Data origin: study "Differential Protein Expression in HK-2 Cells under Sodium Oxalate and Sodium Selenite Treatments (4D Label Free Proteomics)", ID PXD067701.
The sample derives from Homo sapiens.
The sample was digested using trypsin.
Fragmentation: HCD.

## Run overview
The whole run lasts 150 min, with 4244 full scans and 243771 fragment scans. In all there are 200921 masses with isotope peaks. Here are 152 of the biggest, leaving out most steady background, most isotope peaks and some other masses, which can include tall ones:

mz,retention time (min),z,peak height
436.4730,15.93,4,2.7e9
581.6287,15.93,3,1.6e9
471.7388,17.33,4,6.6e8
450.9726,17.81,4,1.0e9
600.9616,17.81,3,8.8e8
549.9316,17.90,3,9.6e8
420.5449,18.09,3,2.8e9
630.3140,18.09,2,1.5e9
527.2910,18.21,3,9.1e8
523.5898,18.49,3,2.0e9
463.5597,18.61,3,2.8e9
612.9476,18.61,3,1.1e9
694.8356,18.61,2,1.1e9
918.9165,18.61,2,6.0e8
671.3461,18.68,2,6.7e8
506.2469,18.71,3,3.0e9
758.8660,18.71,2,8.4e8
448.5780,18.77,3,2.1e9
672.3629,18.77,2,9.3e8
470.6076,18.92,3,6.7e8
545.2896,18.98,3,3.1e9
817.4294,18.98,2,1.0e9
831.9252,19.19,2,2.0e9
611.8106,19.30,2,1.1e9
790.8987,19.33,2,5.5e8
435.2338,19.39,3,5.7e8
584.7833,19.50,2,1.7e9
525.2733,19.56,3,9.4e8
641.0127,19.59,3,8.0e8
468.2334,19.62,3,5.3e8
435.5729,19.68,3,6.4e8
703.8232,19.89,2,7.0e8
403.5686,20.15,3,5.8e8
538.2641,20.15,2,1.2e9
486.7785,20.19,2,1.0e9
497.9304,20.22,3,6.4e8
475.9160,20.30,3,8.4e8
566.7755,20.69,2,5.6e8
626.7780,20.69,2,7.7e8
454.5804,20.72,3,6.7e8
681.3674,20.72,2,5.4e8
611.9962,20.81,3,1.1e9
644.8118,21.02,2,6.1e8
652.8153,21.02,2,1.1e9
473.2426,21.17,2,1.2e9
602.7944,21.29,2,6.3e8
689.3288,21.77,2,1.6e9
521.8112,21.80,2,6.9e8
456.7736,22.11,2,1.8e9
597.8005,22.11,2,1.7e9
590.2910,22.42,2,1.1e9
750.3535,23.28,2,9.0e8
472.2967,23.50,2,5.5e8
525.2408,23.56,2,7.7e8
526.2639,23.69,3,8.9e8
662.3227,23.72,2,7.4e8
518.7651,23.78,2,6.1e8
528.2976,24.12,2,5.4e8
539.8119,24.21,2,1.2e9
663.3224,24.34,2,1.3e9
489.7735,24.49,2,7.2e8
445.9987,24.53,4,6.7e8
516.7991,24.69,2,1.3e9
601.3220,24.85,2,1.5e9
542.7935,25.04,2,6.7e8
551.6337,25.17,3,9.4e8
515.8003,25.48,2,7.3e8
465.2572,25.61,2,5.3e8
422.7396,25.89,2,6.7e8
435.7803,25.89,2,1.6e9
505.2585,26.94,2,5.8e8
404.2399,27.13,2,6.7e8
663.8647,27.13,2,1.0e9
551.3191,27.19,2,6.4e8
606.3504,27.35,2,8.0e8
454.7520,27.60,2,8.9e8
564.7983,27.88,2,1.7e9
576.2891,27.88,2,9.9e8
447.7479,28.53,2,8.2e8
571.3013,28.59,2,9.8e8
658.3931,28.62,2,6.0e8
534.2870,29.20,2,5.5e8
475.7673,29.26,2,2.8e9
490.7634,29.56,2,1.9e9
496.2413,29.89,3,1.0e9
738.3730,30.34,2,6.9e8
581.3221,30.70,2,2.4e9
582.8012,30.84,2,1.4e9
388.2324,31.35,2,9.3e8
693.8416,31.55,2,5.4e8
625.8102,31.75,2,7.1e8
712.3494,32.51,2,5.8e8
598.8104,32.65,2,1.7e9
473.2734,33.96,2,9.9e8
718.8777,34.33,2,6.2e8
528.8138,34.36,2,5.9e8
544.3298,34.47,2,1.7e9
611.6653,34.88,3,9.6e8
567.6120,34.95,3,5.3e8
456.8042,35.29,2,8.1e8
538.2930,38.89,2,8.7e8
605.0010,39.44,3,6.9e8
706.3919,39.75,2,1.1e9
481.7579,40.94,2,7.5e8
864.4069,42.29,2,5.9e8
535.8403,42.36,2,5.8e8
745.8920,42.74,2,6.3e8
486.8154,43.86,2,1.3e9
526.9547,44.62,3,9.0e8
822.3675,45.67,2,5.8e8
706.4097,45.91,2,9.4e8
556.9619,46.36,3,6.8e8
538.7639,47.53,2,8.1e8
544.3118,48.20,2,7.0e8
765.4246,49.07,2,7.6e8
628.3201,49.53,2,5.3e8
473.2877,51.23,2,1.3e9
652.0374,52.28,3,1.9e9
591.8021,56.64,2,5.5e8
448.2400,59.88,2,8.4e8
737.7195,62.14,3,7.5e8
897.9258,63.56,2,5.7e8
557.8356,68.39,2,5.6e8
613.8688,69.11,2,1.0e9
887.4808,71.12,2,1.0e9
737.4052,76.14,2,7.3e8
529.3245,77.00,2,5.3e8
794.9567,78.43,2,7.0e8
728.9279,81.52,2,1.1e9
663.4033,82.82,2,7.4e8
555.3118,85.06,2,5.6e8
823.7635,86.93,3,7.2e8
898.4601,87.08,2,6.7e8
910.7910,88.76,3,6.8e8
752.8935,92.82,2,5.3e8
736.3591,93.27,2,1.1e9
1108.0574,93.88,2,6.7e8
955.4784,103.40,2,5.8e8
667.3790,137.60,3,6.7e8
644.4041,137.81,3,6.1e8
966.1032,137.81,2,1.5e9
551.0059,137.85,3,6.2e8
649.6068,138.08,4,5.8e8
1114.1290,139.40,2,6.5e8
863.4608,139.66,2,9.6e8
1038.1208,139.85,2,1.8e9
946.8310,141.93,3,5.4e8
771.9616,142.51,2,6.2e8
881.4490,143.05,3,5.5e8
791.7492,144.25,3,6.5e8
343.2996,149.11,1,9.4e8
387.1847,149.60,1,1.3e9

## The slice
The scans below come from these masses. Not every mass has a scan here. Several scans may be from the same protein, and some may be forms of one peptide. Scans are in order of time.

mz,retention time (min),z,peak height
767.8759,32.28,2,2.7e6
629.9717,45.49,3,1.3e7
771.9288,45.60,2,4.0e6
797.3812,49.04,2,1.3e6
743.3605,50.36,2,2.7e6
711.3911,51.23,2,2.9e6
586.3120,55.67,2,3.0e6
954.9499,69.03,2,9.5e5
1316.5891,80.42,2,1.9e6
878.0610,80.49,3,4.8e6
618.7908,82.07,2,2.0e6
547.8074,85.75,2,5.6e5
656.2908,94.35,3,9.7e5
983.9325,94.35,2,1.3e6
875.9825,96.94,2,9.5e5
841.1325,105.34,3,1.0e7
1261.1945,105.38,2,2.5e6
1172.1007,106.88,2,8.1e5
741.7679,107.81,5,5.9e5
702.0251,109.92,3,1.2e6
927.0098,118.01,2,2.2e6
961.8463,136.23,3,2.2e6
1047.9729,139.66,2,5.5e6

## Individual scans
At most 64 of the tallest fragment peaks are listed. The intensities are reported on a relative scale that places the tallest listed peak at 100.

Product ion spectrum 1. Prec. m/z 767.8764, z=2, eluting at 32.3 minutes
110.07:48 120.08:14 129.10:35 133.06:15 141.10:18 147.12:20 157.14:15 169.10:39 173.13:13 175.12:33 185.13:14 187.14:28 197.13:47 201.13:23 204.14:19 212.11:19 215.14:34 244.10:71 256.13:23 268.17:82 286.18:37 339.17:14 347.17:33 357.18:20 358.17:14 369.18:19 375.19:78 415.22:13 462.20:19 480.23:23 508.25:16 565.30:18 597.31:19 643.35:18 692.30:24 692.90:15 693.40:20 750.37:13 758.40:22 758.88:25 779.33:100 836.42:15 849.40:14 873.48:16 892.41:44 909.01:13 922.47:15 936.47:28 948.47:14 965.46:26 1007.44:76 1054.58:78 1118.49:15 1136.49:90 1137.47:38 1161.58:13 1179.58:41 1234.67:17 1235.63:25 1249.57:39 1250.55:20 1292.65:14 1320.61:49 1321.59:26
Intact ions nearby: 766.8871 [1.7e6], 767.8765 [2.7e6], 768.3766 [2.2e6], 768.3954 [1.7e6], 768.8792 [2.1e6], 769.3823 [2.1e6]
Fragment assignments: 175.12 -> y1, 187.14 -> a2, 197.13 -> b2-H2O, 215.14 -> b2, 268.17 -> b3-H2O, 286.18 -> b3, 347.17 -> y3, 415.22 -> internal-TALE, 462.20 -> y4, 692.30 -> y6, 779.33 -> y7, 892.41 -> y8, 1007.44 -> y9, 1136.49 -> y10, 1249.57 -> y11, 1320.61 -> y12
Sequence: ITALEDISTEDGDR
Probability correct: 99%
Lower-ranked matches: none in contention
Source protein: Centromere/kinetochore protein zw10 homolog (ZW10, O43264)

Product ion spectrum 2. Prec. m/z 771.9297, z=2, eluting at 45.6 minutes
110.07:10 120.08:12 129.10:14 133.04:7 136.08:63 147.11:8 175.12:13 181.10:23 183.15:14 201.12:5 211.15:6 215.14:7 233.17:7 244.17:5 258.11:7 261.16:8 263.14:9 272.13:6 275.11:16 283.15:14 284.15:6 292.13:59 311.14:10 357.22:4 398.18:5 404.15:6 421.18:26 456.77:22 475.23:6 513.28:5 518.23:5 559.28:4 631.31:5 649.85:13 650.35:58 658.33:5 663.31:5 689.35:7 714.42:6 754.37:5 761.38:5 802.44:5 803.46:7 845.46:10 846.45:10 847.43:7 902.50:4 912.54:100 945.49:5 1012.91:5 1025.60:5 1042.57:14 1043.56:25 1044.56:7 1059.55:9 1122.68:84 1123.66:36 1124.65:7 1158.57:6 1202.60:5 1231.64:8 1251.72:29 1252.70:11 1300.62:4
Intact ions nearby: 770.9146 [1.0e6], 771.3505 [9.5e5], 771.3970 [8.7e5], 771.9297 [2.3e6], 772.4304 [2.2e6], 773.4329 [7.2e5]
Fragment assignments: 136.08 -> Y immonium, 175.12 -> y1, 183.15 -> internal-PI-CO, 211.15 -> internal-PI, 275.11 -> b2-NH3, 292.13 -> b2, 404.15 -> b3-NH3, 421.18 -> b3, 456.77 -> y8++, 518.23 -> b4, 631.31 -> b5, 714.42 -> y6, 912.54 -> y8, 1122.68 -> y10, 1251.72 -> y11
Sequence: YQEPIPTAQLVQR
Probability correct: 99%
Lower-ranked matches: none in contention
Source protein: Proteasome subunit alpha type-2 (PSMA2, P25787)

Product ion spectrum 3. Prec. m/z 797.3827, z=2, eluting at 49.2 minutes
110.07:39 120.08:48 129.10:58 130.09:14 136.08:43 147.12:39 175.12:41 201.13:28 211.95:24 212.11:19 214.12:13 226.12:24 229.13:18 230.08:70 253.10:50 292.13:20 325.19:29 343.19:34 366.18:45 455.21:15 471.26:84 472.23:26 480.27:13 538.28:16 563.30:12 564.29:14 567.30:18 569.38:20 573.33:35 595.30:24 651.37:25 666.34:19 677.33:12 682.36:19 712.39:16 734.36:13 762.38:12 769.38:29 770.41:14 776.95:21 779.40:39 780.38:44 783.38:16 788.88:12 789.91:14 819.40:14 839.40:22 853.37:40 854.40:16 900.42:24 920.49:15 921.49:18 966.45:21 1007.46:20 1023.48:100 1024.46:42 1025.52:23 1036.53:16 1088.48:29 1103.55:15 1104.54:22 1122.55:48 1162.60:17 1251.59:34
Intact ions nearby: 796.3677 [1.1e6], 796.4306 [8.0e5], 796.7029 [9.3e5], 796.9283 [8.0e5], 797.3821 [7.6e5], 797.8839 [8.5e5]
Fragment assignments: 120.08 -> F immonium, 175.12 -> y1, 230.08 -> b2, 853.37 -> y7, 966.45 -> y8, 1023.48 -> y9, 1104.54 -> y10-H2O, 1122.55 -> y10, 1251.59 -> y11
Sequence: DNIEVGIC[Carbamidomethyl]NEAGFR
Probability correct: 99%
Lower-ranked matches: none in contention
Source protein: Proteasome subunit alpha type-2 (PSMA2, P25787)

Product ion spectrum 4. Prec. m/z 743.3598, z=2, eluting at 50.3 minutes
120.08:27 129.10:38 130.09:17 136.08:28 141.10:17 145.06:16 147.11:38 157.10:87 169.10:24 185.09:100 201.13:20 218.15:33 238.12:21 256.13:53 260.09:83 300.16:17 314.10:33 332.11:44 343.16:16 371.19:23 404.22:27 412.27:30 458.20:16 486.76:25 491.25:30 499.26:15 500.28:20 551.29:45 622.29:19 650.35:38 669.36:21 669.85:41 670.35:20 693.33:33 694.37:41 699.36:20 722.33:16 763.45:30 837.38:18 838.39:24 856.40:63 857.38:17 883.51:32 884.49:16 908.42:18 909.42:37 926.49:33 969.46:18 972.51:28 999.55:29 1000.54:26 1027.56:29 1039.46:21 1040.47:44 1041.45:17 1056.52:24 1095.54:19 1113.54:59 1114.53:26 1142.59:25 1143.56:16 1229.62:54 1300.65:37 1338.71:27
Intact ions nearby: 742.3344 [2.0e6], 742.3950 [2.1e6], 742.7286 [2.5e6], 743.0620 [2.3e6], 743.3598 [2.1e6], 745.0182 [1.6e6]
Fragment assignments: 129.10 -> y1-H2O, 130.09 -> y1-NH3, 136.08 -> Y immonium, 145.06 -> b2, 147.11 -> y1, 260.09 -> b3, 343.16 -> internal-GDLG, 491.25 -> y4, 622.29 -> y5, 693.33 -> y6, 838.39 -> y7-H2O, 856.40 -> y7, 969.46 -> y8, 1056.52 -> y9, 1095.54 -> y10-H2O, 1113.54 -> y10
Sequence: SGDLGSLYAMTQDK
Probability correct: 99%
Lower-ranked matches: none in contention
Source protein: Plexin-B2 (PLXNB2, O15031)

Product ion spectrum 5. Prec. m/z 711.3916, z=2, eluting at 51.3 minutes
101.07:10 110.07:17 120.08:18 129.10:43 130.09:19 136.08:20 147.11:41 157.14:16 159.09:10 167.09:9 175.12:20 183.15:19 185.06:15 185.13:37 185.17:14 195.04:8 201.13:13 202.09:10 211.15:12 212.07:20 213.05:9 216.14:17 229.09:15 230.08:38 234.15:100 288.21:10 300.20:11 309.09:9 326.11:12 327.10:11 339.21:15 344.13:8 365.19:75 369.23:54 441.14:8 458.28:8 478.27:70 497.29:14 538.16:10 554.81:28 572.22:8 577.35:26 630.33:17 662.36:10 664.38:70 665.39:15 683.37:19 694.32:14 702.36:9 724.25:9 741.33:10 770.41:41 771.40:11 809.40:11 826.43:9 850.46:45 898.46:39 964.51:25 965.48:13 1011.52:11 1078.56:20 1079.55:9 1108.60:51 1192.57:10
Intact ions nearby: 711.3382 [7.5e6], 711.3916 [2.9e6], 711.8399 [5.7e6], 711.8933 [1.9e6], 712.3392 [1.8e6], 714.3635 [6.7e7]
Fragment assignments: 101.07 -> Q immonium, 157.14 -> a2, 159.09 -> W immonium, 175.12 -> y1, 185.13 -> b2, 369.23 -> y3, 497.29 -> y4, 554.81 -> y9++, 683.37 -> y5, 770.41 -> y6, 898.46 -> y7, 1108.60 -> y9
Sequence: IAEPLQSWQPPR
Probability correct: 99%
Lower-ranked matches: none in contention
Source protein: Plexin-B2 (PLXNB2, O15031)

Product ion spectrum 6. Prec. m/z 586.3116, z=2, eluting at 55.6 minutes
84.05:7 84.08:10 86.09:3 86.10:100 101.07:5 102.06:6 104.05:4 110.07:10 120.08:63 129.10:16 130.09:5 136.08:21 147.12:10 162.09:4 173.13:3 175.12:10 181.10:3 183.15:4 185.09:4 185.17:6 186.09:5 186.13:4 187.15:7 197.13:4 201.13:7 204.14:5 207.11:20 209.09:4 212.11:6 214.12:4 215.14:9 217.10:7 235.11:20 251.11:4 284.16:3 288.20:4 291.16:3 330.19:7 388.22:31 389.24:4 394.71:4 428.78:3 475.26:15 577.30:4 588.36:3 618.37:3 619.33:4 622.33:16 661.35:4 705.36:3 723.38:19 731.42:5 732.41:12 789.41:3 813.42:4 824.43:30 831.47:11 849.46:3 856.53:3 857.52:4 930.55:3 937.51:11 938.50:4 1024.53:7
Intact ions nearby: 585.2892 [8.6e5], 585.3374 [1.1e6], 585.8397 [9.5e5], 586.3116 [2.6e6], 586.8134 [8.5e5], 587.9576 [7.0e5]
Fragment assignments: 84.08 -> K-NH3 immonium, 86.10 -> L/I immonium, 120.08 -> F immonium, 129.10 -> y1-H2O, 130.09 -> y1-NH3, 147.12 -> y1, 173.13 -> internal-SL-CO, 185.09 -> internal-SP, 186.13 -> y2-H2O, 187.15 -> internal-LT-CO, 197.13 -> internal-LT-H2O, 201.13 -> internal-SL, 204.14 -> y2, 207.11 -> a2, 215.14 -> internal-LT, 217.10 -> b2-H2O, 235.11 -> b2, 291.16 -> y3, 330.19 -> b3-H2O, 388.22 -> y4, 475.26 -> y5, 577.30 -> parent-H2O++, 622.33 -> y6, 705.36 -> y7-H2O, 723.38 -> y7, 824.43 -> y8, 937.51 -> y9, 1024.53 -> y10
Sequence: FSLTTFSPSGK
Probability correct: 99%
Lower-ranked matches: none in contention
Source protein: Proteasome subunit alpha type-2 (PSMA2, P25787)

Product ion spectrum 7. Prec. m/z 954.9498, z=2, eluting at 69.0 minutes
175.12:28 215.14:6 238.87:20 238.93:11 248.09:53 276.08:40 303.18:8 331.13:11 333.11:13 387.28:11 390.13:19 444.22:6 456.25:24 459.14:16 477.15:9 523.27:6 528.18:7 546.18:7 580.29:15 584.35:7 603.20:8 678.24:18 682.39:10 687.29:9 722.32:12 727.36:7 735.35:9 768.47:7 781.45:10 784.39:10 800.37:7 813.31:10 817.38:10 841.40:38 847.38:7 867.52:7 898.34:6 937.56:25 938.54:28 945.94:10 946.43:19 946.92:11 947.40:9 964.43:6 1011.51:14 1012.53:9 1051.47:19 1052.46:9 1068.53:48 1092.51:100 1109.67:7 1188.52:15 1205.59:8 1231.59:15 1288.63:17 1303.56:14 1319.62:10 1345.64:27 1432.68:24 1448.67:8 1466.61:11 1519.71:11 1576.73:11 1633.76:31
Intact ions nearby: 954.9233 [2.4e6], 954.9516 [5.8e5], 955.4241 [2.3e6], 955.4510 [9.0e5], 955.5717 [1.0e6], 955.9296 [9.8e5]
Fragment assignments: 175.12 -> y1, 722.32 -> y6, 817.38 -> b7, 945.94 -> parent-H2O++, 946.43 -> parent-NH3++, 1092.51 -> y9, 1205.59 -> y10, 1319.62 -> y11, 1448.67 -> y12
Sequence: MSLEENLPC[Carbamidomethyl]ISC[Carbamidomethyl]VSNR
Probability correct: 80%
Lower-ranked matches: none in contention
Source protein: Plexin-B2 (PLXNB2, O15031), if the peptide is right

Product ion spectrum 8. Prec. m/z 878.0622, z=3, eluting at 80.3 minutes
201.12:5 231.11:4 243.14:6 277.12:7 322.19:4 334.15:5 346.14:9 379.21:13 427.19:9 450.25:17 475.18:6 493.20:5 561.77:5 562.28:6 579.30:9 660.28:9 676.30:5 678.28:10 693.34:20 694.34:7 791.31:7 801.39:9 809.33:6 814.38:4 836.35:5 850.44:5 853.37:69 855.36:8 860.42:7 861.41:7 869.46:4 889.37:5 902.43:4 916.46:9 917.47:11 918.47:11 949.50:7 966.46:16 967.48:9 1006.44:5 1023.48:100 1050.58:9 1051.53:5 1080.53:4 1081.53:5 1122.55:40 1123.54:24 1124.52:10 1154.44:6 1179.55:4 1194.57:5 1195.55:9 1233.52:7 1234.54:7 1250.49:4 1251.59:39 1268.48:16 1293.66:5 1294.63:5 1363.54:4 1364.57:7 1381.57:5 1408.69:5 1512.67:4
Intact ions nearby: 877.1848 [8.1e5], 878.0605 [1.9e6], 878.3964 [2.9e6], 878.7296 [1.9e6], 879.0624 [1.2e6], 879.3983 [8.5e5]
Compared with scan 3, this peptide measures about 1038.41 Da heavier. Shared peaks include scan 3's y7, y8, y9, y10 and y11. Shifted by that mass: scan 3's b2 to 1268.48 (b11 here).
Fragment assignments: 243.14 -> internal-IE, 277.12 -> internal-FE, 322.19 -> y2, 346.14 -> b3-H2O, 379.21 -> y3, 427.19 -> y7++, 450.25 -> y4, 475.18 -> b4-H2O, 493.20 -> b4, 561.77 -> y10++, 579.30 -> y5, 660.28 -> b6-H2O, 678.28 -> b6, 693.34 -> y6, 791.31 -> b7-H2O, 809.33 -> b7, 836.35 -> y7-NH3, 853.37 -> y7, 966.46 -> y8, 1006.44 -> y9-NH3, 1023.48 -> y9, 1122.55 -> y10, 1154.44 -> b10, 1234.54 -> y11-NH3, 1250.49 -> b11-H2O, 1251.59 -> y11, 1268.48 -> b11, 1381.57 -> b12
Sequence: ESFEGQMTEDNIEVGIC[Carbamidomethyl]NEAGFR
Probability correct: 99%
Lower-ranked matches: none in contention
Source protein: Proteasome subunit alpha type-2 (PSMA2, P25787)

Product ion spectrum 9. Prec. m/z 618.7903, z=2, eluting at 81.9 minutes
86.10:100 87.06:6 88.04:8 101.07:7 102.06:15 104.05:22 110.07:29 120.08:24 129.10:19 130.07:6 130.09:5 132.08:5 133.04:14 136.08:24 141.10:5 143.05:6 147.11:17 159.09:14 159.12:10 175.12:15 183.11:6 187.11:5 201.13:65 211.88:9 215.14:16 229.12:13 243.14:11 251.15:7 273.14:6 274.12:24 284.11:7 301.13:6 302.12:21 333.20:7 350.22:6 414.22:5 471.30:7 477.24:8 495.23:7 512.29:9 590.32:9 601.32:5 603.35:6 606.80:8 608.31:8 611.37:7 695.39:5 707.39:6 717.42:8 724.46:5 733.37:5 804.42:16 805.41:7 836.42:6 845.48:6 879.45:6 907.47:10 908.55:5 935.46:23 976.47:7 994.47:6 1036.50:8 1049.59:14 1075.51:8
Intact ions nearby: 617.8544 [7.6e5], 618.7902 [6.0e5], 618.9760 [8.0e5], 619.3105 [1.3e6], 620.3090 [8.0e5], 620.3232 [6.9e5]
Fragment assignments: 86.10 -> L/I immonium, 88.04 -> a1, 102.06 -> E immonium, 104.05 -> M immonium, 129.10 -> y1-H2O, 130.09 -> y1-NH3, 147.11 -> y1, 159.09 -> W immonium, 274.12 -> a2, 284.11 -> b2-H2O, 302.12 -> b2, 477.24 -> y5, 590.32 -> y6, 804.42 -> y8, 935.46 -> y9
Sequence: DWMDVLSGGEK
Probability correct: 99%
Lower-ranked matches: none in contention
Source protein: ATP-binding cassette sub-family D member 3 (ABCD3, P28288)

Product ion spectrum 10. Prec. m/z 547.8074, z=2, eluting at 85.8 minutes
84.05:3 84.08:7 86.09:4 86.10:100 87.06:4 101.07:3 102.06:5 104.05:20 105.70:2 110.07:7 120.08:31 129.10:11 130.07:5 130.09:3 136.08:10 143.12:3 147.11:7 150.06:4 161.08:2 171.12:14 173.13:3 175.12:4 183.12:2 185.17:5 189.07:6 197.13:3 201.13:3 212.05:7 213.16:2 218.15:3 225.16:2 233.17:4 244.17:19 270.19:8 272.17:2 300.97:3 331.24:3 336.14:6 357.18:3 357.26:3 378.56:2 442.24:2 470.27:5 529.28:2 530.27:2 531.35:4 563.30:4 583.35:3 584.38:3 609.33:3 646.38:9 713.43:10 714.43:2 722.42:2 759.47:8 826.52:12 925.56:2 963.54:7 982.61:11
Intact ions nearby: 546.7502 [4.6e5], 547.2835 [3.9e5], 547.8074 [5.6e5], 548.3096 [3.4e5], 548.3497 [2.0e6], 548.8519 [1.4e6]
Fragment assignments: 84.08 -> K-NH3 immonium, 86.10 -> L/I immonium, 104.05 -> M immonium, 120.08 -> F immonium, 129.10 -> y1-H2O, 130.09 -> y1-NH3, 147.11 -> y1, 161.08 -> a2, 189.07 -> b2, 201.13 -> y2-NH3, 218.15 -> y2, 331.24 -> y3, 336.14 -> b3, 531.35 -> y5, 646.38 -> y6, 759.47 -> y7, 963.54 -> y9
Sequence: MGFIDSIIAK
Probability correct: 99%
Lower-ranked matches: none in contention
Source protein: ATP-binding cassette sub-family D member 3 (ABCD3, P28288)

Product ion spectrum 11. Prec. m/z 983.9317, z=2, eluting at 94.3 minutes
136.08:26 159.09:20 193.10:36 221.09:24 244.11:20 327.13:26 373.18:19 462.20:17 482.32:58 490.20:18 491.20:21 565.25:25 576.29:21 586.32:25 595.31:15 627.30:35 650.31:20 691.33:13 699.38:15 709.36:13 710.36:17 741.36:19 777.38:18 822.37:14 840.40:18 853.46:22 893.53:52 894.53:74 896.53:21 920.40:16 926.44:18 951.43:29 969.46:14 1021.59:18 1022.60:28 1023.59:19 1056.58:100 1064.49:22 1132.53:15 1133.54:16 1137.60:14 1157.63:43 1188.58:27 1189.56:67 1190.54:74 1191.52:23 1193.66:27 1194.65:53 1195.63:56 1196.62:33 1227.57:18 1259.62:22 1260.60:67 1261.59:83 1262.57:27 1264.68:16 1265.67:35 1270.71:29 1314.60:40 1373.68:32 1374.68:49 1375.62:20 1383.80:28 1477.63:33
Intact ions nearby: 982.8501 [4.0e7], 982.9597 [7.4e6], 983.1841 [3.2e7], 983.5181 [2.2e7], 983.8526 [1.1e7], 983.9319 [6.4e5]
Fragment assignments: 136.08 -> Y immonium, 327.13 -> b3, 462.20 -> a4, 490.20 -> b4, 576.29 -> y4, 691.33 -> y5, 822.37 -> y6, 951.43 -> y7, 1064.49 -> y8, 1227.57 -> y9, 1314.60 -> y10, 1477.63 -> y11
Sequence: DPNYYSYLEMDLQC[Carbamidomethyl]R
Probability correct: 85%
Lower-ranked matches: none in contention
Source protein: Plexin-B2 (PLXNB2, O15031)

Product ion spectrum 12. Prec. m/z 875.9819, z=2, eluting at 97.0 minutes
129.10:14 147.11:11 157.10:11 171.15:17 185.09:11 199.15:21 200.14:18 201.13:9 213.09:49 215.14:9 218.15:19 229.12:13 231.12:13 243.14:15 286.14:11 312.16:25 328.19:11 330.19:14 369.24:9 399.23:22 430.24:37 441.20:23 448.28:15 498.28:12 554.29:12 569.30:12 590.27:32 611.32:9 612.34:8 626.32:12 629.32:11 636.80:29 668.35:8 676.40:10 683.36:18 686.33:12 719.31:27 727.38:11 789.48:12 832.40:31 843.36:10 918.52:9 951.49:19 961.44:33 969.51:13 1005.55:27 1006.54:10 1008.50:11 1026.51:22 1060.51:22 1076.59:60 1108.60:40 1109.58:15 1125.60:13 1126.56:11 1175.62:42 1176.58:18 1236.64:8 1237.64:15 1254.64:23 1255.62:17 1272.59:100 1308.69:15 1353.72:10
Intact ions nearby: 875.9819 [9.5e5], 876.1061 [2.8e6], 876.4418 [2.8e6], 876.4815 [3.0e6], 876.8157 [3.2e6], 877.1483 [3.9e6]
Fragment assignments: 231.12 -> b2, 330.19 -> b3, 683.36 -> y5, 1108.60 -> y9, 1236.64 -> b11-H2O, 1237.64 -> y10, 1254.64 -> b11, 1308.69 -> y11
Sequence: MVVIAEPLQSWQPPR
Probability correct: 80%
Lower-ranked matches: none in contention
Source protein: Plexin-B2 (PLXNB2, O15031), if the peptide is right

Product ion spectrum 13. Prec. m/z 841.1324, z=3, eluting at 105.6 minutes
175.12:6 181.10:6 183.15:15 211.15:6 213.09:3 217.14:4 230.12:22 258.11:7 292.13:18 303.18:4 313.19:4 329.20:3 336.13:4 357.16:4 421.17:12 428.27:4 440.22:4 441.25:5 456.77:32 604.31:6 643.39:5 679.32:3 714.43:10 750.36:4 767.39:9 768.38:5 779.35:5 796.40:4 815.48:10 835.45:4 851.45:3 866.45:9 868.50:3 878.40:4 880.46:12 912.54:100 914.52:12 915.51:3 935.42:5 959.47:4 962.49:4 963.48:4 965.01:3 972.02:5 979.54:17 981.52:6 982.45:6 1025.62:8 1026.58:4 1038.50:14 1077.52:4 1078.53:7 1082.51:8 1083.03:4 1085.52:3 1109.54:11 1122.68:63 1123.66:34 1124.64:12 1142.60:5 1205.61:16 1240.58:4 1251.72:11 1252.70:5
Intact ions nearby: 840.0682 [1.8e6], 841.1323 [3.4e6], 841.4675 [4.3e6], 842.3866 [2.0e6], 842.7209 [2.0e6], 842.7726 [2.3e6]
Relative to scan 2, the neutral mass is about 978.53 Da heavier. Shared peaks include that scan's y1, y6, y8, y8++, y10 and y11.
Fragment assignments: 175.12 -> y1, 183.15 -> internal-PI-CO, 211.15 -> internal-PI, 230.12 -> internal-QE-CO, 258.11 -> internal-QE, 292.13 -> internal-QY, 303.18 -> y2, 313.19 -> b3, 421.17 -> internal-YQE, 440.22 -> internal-YYL, 441.25 -> b4, 456.77 -> y8++, 604.31 -> b5, 643.39 -> y5, 714.43 -> y6, 750.36 -> b6-NH3, 767.39 -> b6, 815.48 -> y7, 835.45 -> parent-NH3+++, 880.46 -> b7, 912.54 -> y8, 962.49 -> b8-NH3, 979.54 -> b8, 1025.62 -> y9, 1122.68 -> y10, 1142.60 -> b9, 1251.72 -> y11
Sequence: LAQQYYLVYQEPIPTAQLVQR
Probability correct: 99%
Lower-ranked matches: none in contention
Source protein: Proteasome subunit alpha type-2 (PSMA2, P25787)
Further peaks fit a co-eluting peptide: IM[Oxidation]QSSSEVGYDAMAGDFVNMVEK (3+), giving 866.45 -> y7, 878.40 -> b8, 935.42 -> b9, 1038.50 -> y9, 1109.54 -> y10, 1240.58 -> y11

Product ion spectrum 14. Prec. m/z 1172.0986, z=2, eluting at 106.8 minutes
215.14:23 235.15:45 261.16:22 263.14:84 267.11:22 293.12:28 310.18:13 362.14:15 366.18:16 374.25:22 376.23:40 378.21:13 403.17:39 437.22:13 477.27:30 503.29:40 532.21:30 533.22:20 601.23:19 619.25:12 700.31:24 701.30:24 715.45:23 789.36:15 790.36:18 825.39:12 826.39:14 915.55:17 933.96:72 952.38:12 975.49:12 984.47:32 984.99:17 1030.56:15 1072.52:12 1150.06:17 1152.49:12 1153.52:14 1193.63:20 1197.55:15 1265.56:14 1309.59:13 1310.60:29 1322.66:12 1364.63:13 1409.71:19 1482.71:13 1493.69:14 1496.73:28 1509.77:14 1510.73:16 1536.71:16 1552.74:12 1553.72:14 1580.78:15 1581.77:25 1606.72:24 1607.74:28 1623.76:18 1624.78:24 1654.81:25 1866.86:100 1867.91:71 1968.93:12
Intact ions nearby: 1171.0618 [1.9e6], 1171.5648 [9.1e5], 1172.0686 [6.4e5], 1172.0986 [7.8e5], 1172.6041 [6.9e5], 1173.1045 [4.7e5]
Fragment assignments: 235.15 -> a2, 261.16 -> y2, 263.14 -> b2, 374.25 -> y3, 376.23 -> b3, 477.27 -> b4, 503.29 -> y4, 715.45 -> y6, 915.55 -> y8, 933.96 -> y17++, 984.47 -> y18++, 1030.56 -> y9, 1193.63 -> y10, 1322.66 -> y11, 1409.71 -> y12, 1496.73 -> y13, 1580.78 -> y14-NH3, 1581.77 -> y14-NH3 iso1, 1654.81 -> y15
Sequence: VYLTPDGTSSEYDSILVEINK
Probability correct: 99%
Lower-ranked matches: none in contention
Source protein: Plexin-B2 (PLXNB2, O15031)

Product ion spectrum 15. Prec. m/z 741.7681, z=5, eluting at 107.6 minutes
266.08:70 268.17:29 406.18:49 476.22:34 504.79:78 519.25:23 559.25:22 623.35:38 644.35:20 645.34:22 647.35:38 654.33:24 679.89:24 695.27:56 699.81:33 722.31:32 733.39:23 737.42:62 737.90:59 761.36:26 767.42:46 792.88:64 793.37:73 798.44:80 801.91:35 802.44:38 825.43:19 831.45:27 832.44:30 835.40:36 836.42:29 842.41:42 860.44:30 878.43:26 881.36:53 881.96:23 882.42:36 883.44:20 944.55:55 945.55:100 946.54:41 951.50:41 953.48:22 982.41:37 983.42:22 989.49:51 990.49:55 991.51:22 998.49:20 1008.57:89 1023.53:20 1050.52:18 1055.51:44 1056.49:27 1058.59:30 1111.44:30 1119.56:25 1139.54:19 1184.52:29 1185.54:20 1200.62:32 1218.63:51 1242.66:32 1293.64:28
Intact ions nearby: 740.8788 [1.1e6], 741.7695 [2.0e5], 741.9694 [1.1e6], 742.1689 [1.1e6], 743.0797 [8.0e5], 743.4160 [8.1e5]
Fragment assignments: 559.25 -> y4, 623.35 -> b10++, 679.89 -> b11++, 699.81 -> y11++, 722.31 -> y5, 737.42 -> b12++, 792.88 -> y13++, 793.37 -> y13++ iso1, 801.91 -> b13++, 835.40 -> y6, 842.41 -> y14++, 1184.52 -> y9
Sequence: LFYHKPQFAILDEC[Carbamidomethyl]TSAVSVDVEGYIYSHC[Carbamidomethyl]R
Probability correct: 90%
Lower-ranked matches: none in contention
Source protein: ATP-binding cassette sub-family D member 3 (ABCD3, P28288)

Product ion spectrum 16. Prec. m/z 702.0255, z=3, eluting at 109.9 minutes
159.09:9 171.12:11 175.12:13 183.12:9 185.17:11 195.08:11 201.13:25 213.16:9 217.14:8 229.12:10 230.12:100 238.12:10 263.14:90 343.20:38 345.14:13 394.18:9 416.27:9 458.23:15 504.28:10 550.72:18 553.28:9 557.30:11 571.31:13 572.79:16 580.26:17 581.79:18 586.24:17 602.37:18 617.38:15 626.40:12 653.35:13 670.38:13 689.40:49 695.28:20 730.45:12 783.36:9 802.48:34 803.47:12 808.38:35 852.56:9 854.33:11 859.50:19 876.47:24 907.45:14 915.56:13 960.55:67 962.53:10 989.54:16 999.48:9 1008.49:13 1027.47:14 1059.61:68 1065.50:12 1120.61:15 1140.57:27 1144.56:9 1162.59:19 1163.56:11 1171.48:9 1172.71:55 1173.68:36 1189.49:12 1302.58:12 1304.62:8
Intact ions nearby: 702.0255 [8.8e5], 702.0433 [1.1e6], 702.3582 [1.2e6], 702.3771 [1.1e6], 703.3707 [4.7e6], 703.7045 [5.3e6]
Fragment assignments: 175.12 -> y1, 230.12 -> a2, 345.14 -> a3, 416.27 -> y3, 550.72 -> b10-H2O++, 586.24 -> b11-H2O++, 602.37 -> y5, 689.40 -> y6, 802.48 -> y7, 854.33 -> b8, 915.56 -> y8, 1171.48 -> b11-H2O, 1189.49 -> b11, 1302.58 -> b12
Sequence: EQDHASDAYTALLSSVLQR
Probability correct: 90%
Lower-ranked matches: none in contention
Source protein: DNA polymerase epsilon catalytic subunit A (POLE, Q07864)
Further peaks fit a co-eluting peptide: ISEQIVIGTPGTVLDWC[Carbamidomethyl]SK (3+), giving 201.13 -> b2, 394.18 -> y3, 458.23 -> b4, 580.26 -> y4, 808.38 -> y6, 907.45 -> y7, 1008.49 -> y8

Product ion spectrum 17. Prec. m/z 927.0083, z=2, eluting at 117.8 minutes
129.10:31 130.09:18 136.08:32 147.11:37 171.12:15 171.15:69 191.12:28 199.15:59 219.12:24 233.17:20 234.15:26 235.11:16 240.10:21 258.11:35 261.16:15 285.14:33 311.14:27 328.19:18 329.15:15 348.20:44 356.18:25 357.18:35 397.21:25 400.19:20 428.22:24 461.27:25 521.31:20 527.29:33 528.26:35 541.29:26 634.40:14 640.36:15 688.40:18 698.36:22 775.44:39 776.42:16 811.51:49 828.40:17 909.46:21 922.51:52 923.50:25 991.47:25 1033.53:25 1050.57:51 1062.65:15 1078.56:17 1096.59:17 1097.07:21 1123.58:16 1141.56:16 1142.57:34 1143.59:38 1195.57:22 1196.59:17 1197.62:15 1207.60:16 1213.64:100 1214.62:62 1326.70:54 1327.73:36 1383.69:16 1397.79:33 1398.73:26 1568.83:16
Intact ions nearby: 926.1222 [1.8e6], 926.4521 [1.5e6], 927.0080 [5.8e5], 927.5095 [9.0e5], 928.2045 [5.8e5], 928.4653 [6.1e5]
Fragment assignments: 129.10 -> y1-H2O, 130.09 -> y1-NH3, 136.08 -> Y immonium, 147.11 -> y1, 171.15 -> a2, 199.15 -> b2, 234.15 -> y2, 328.19 -> b3, 348.20 -> y3, 357.18 -> internal-VEQ, 428.22 -> internal-VEQA, 461.27 -> y4, 527.29 -> b5, 640.36 -> b6, 688.40 -> y6, 775.44 -> y7, 922.51 -> y8, 1033.53 -> y9-NH3, 1050.57 -> y9, 1078.56 -> b9, 1196.59 -> y10-NH3, 1213.64 -> y10, 1326.70 -> y11
Sequence: VVEQALYQFSNLLNSK
Probability correct: 99%
Lower-ranked matches: none in contention
Source protein: Plexin-B2 (PLXNB2, O15031)

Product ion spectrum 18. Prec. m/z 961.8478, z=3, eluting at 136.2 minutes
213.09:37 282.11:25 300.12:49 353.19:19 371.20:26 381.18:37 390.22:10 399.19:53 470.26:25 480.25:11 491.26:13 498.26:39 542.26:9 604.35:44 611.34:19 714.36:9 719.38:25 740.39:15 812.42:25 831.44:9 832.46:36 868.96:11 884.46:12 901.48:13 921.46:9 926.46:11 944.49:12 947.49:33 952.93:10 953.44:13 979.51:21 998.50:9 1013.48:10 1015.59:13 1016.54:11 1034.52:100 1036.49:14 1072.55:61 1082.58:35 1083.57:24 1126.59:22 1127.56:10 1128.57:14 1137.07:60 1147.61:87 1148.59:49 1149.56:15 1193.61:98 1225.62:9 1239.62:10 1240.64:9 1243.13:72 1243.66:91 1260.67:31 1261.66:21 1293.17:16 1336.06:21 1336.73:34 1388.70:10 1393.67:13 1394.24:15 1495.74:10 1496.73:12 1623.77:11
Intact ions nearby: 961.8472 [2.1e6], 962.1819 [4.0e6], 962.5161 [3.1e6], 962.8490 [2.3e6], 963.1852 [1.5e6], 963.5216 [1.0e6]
Fragment assignments: 213.09 -> b2, 282.11 -> b3-H2O, 300.12 -> b3, 371.20 -> a4, 381.18 -> b4-H2O, 390.22 -> y3, 399.19 -> b4, 470.26 -> a5, 480.25 -> b5-H2O, 491.26 -> y4, 498.26 -> b5, 542.26 -> internal-PGSTAQ, 604.35 -> y5, 611.34 -> b6, 719.38 -> y6, 740.39 -> b7, 812.42 -> b15++, 832.46 -> y7, 868.96 -> b16++, 901.48 -> y17++, 926.46 -> b8, 947.49 -> y8, 979.51 -> y18++, 1034.52 -> y9, 1072.55 -> y19++, 1082.58 -> b9, 1128.57 -> y20-NH3++, 1137.07 -> y20++, 1147.61 -> y10, 1193.61 -> y21++, 1243.13 -> y22++, 1243.66 -> y11-NH3, 1260.67 -> y11, 1495.74 -> b14
Sequence: PDSVVLEWRPGSTAQILSDLDLTSQR
Probability correct: 99%
Lower-ranked matches: none in contention
Source protein: Plexin-B2 (PLXNB2, O15031)

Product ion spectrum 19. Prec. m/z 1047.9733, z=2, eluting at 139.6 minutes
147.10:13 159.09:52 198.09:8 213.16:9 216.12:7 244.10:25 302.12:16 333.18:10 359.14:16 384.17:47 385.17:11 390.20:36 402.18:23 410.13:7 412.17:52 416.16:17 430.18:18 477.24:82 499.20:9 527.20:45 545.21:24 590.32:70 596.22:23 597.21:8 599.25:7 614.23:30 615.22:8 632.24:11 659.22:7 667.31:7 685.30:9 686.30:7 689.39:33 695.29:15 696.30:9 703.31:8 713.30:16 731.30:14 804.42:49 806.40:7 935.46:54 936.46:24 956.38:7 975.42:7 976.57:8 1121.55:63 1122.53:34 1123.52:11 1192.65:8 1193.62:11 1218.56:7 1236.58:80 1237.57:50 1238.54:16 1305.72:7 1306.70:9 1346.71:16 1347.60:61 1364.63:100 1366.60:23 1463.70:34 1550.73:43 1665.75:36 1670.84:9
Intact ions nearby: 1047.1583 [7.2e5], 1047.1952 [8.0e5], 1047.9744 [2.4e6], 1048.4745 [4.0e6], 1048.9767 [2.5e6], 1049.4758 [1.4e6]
Compared with scan 9, the neutral mass is about 858.37 Da heavier. Recurring here: scan 9's y5, y6, y8 and y9.
Fragment assignments: 159.09 -> W immonium, 213.16 -> internal-VL, 302.12 -> internal-WD, 333.18 -> y3, 359.14 -> internal-GWD, 390.20 -> y4, 402.18 -> a4, 412.17 -> b4-H2O, 430.18 -> b4, 477.24 -> y5, 527.20 -> b5-H2O, 545.21 -> b5, 590.32 -> y6, 614.23 -> b6-H2O, 632.24 -> b6, 689.39 -> y7, 703.31 -> a7, 713.30 -> b7-H2O, 731.30 -> b7, 804.42 -> y8, 935.46 -> y9, 956.38 -> b9-H2O, 1121.55 -> y10, 1218.56 -> y11-H2O, 1236.58 -> y11, 1347.60 -> y12-NH3, 1364.63 -> y12, 1463.70 -> y13, 1550.73 -> y14, 1665.75 -> y15
Sequence: EGGWDSVQDWMDVLSGGEK
Probability correct: 99%
Lower-ranked matches: none in contention
Source protein: ATP-binding cassette sub-family D member 3 (ABCD3, P28288)

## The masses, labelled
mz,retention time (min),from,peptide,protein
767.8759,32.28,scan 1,ITALEDISTEDGDR,ZW10
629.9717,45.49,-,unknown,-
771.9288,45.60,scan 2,YQEPIPTAQLVQR,PSMA2
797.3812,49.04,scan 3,DNIEVGIC[Carbamidomethyl]NEAGFR,PSMA2
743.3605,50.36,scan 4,SGDLGSLYAMTQDK,PLXNB2
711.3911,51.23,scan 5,IAEPLQSWQPPR,PLXNB2
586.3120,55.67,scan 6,FSLTTFSPSGK,PSMA2
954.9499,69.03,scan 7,MSLEENLPC[Carbamidomethyl]ISC[Carbamidomethyl]VSNR (uncertain),"PLXNB2, if the peptide is right"
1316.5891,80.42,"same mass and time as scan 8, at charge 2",ESFEGQMTEDNIEVGIC[Carbamidomethyl]NEAGFR,PSMA2
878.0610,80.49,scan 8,ESFEGQMTEDNIEVGIC[Carbamidomethyl]NEAGFR,PSMA2
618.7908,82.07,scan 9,DWMDVLSGGEK,ABCD3
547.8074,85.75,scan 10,MGFIDSIIAK,ABCD3
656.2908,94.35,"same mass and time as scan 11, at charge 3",DPNYYSYLEMDLQC[Carbamidomethyl]R,PLXNB2
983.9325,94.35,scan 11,DPNYYSYLEMDLQC[Carbamidomethyl]R,PLXNB2
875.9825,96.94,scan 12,MVVIAEPLQSWQPPR (uncertain),"PLXNB2, if the peptide is right"
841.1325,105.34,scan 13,LAQQYYLVYQEPIPTAQLVQR,PSMA2
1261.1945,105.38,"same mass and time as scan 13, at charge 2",LAQQYYLVYQEPIPTAQLVQR,PSMA2
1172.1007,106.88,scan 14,VYLTPDGTSSEYDSILVEINK,PLXNB2
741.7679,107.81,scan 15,LFYHKPQFAILDEC[Carbamidomethyl]TSAVSVDVEGYIYSHC[Carbamidomethyl]R,ABCD3
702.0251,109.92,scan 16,EQDHASDAYTALLSSVLQR,POLE
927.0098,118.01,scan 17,VVEQALYQFSNLLNSK,PLXNB2
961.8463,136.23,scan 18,PDSVVLEWRPGSTAQILSDLDLTSQR,PLXNB2
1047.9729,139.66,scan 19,EGGWDSVQDWMDVLSGGEK,ABCD3

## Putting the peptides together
- Scans 2, 3, 6, 8 and 13: 5 peptides of Proteasome subunit alpha type-2 (PSMA2, P25787). These scans cover residues 8-18, 93-113 and 197-219 of its 234 residues.
- Scans 4, 5, 11, 14, 17 and 18: 6 peptides of Plexin-B2 (PLXNB2, O15031). These scans cover residues 253-267, 418-438, 447-460, 1019-1030, 1311-1326 and 1510-1535 of its 1838 residues. Scans 7 and 12 may belong here too.
- Scans 9, 10, 15 and 19: 4 peptides of ATP-binding cassette sub-family D member 3 (ABCD3, P28288). These scans cover residues 313-322, 558-576 and 584-614 of its 659 residues.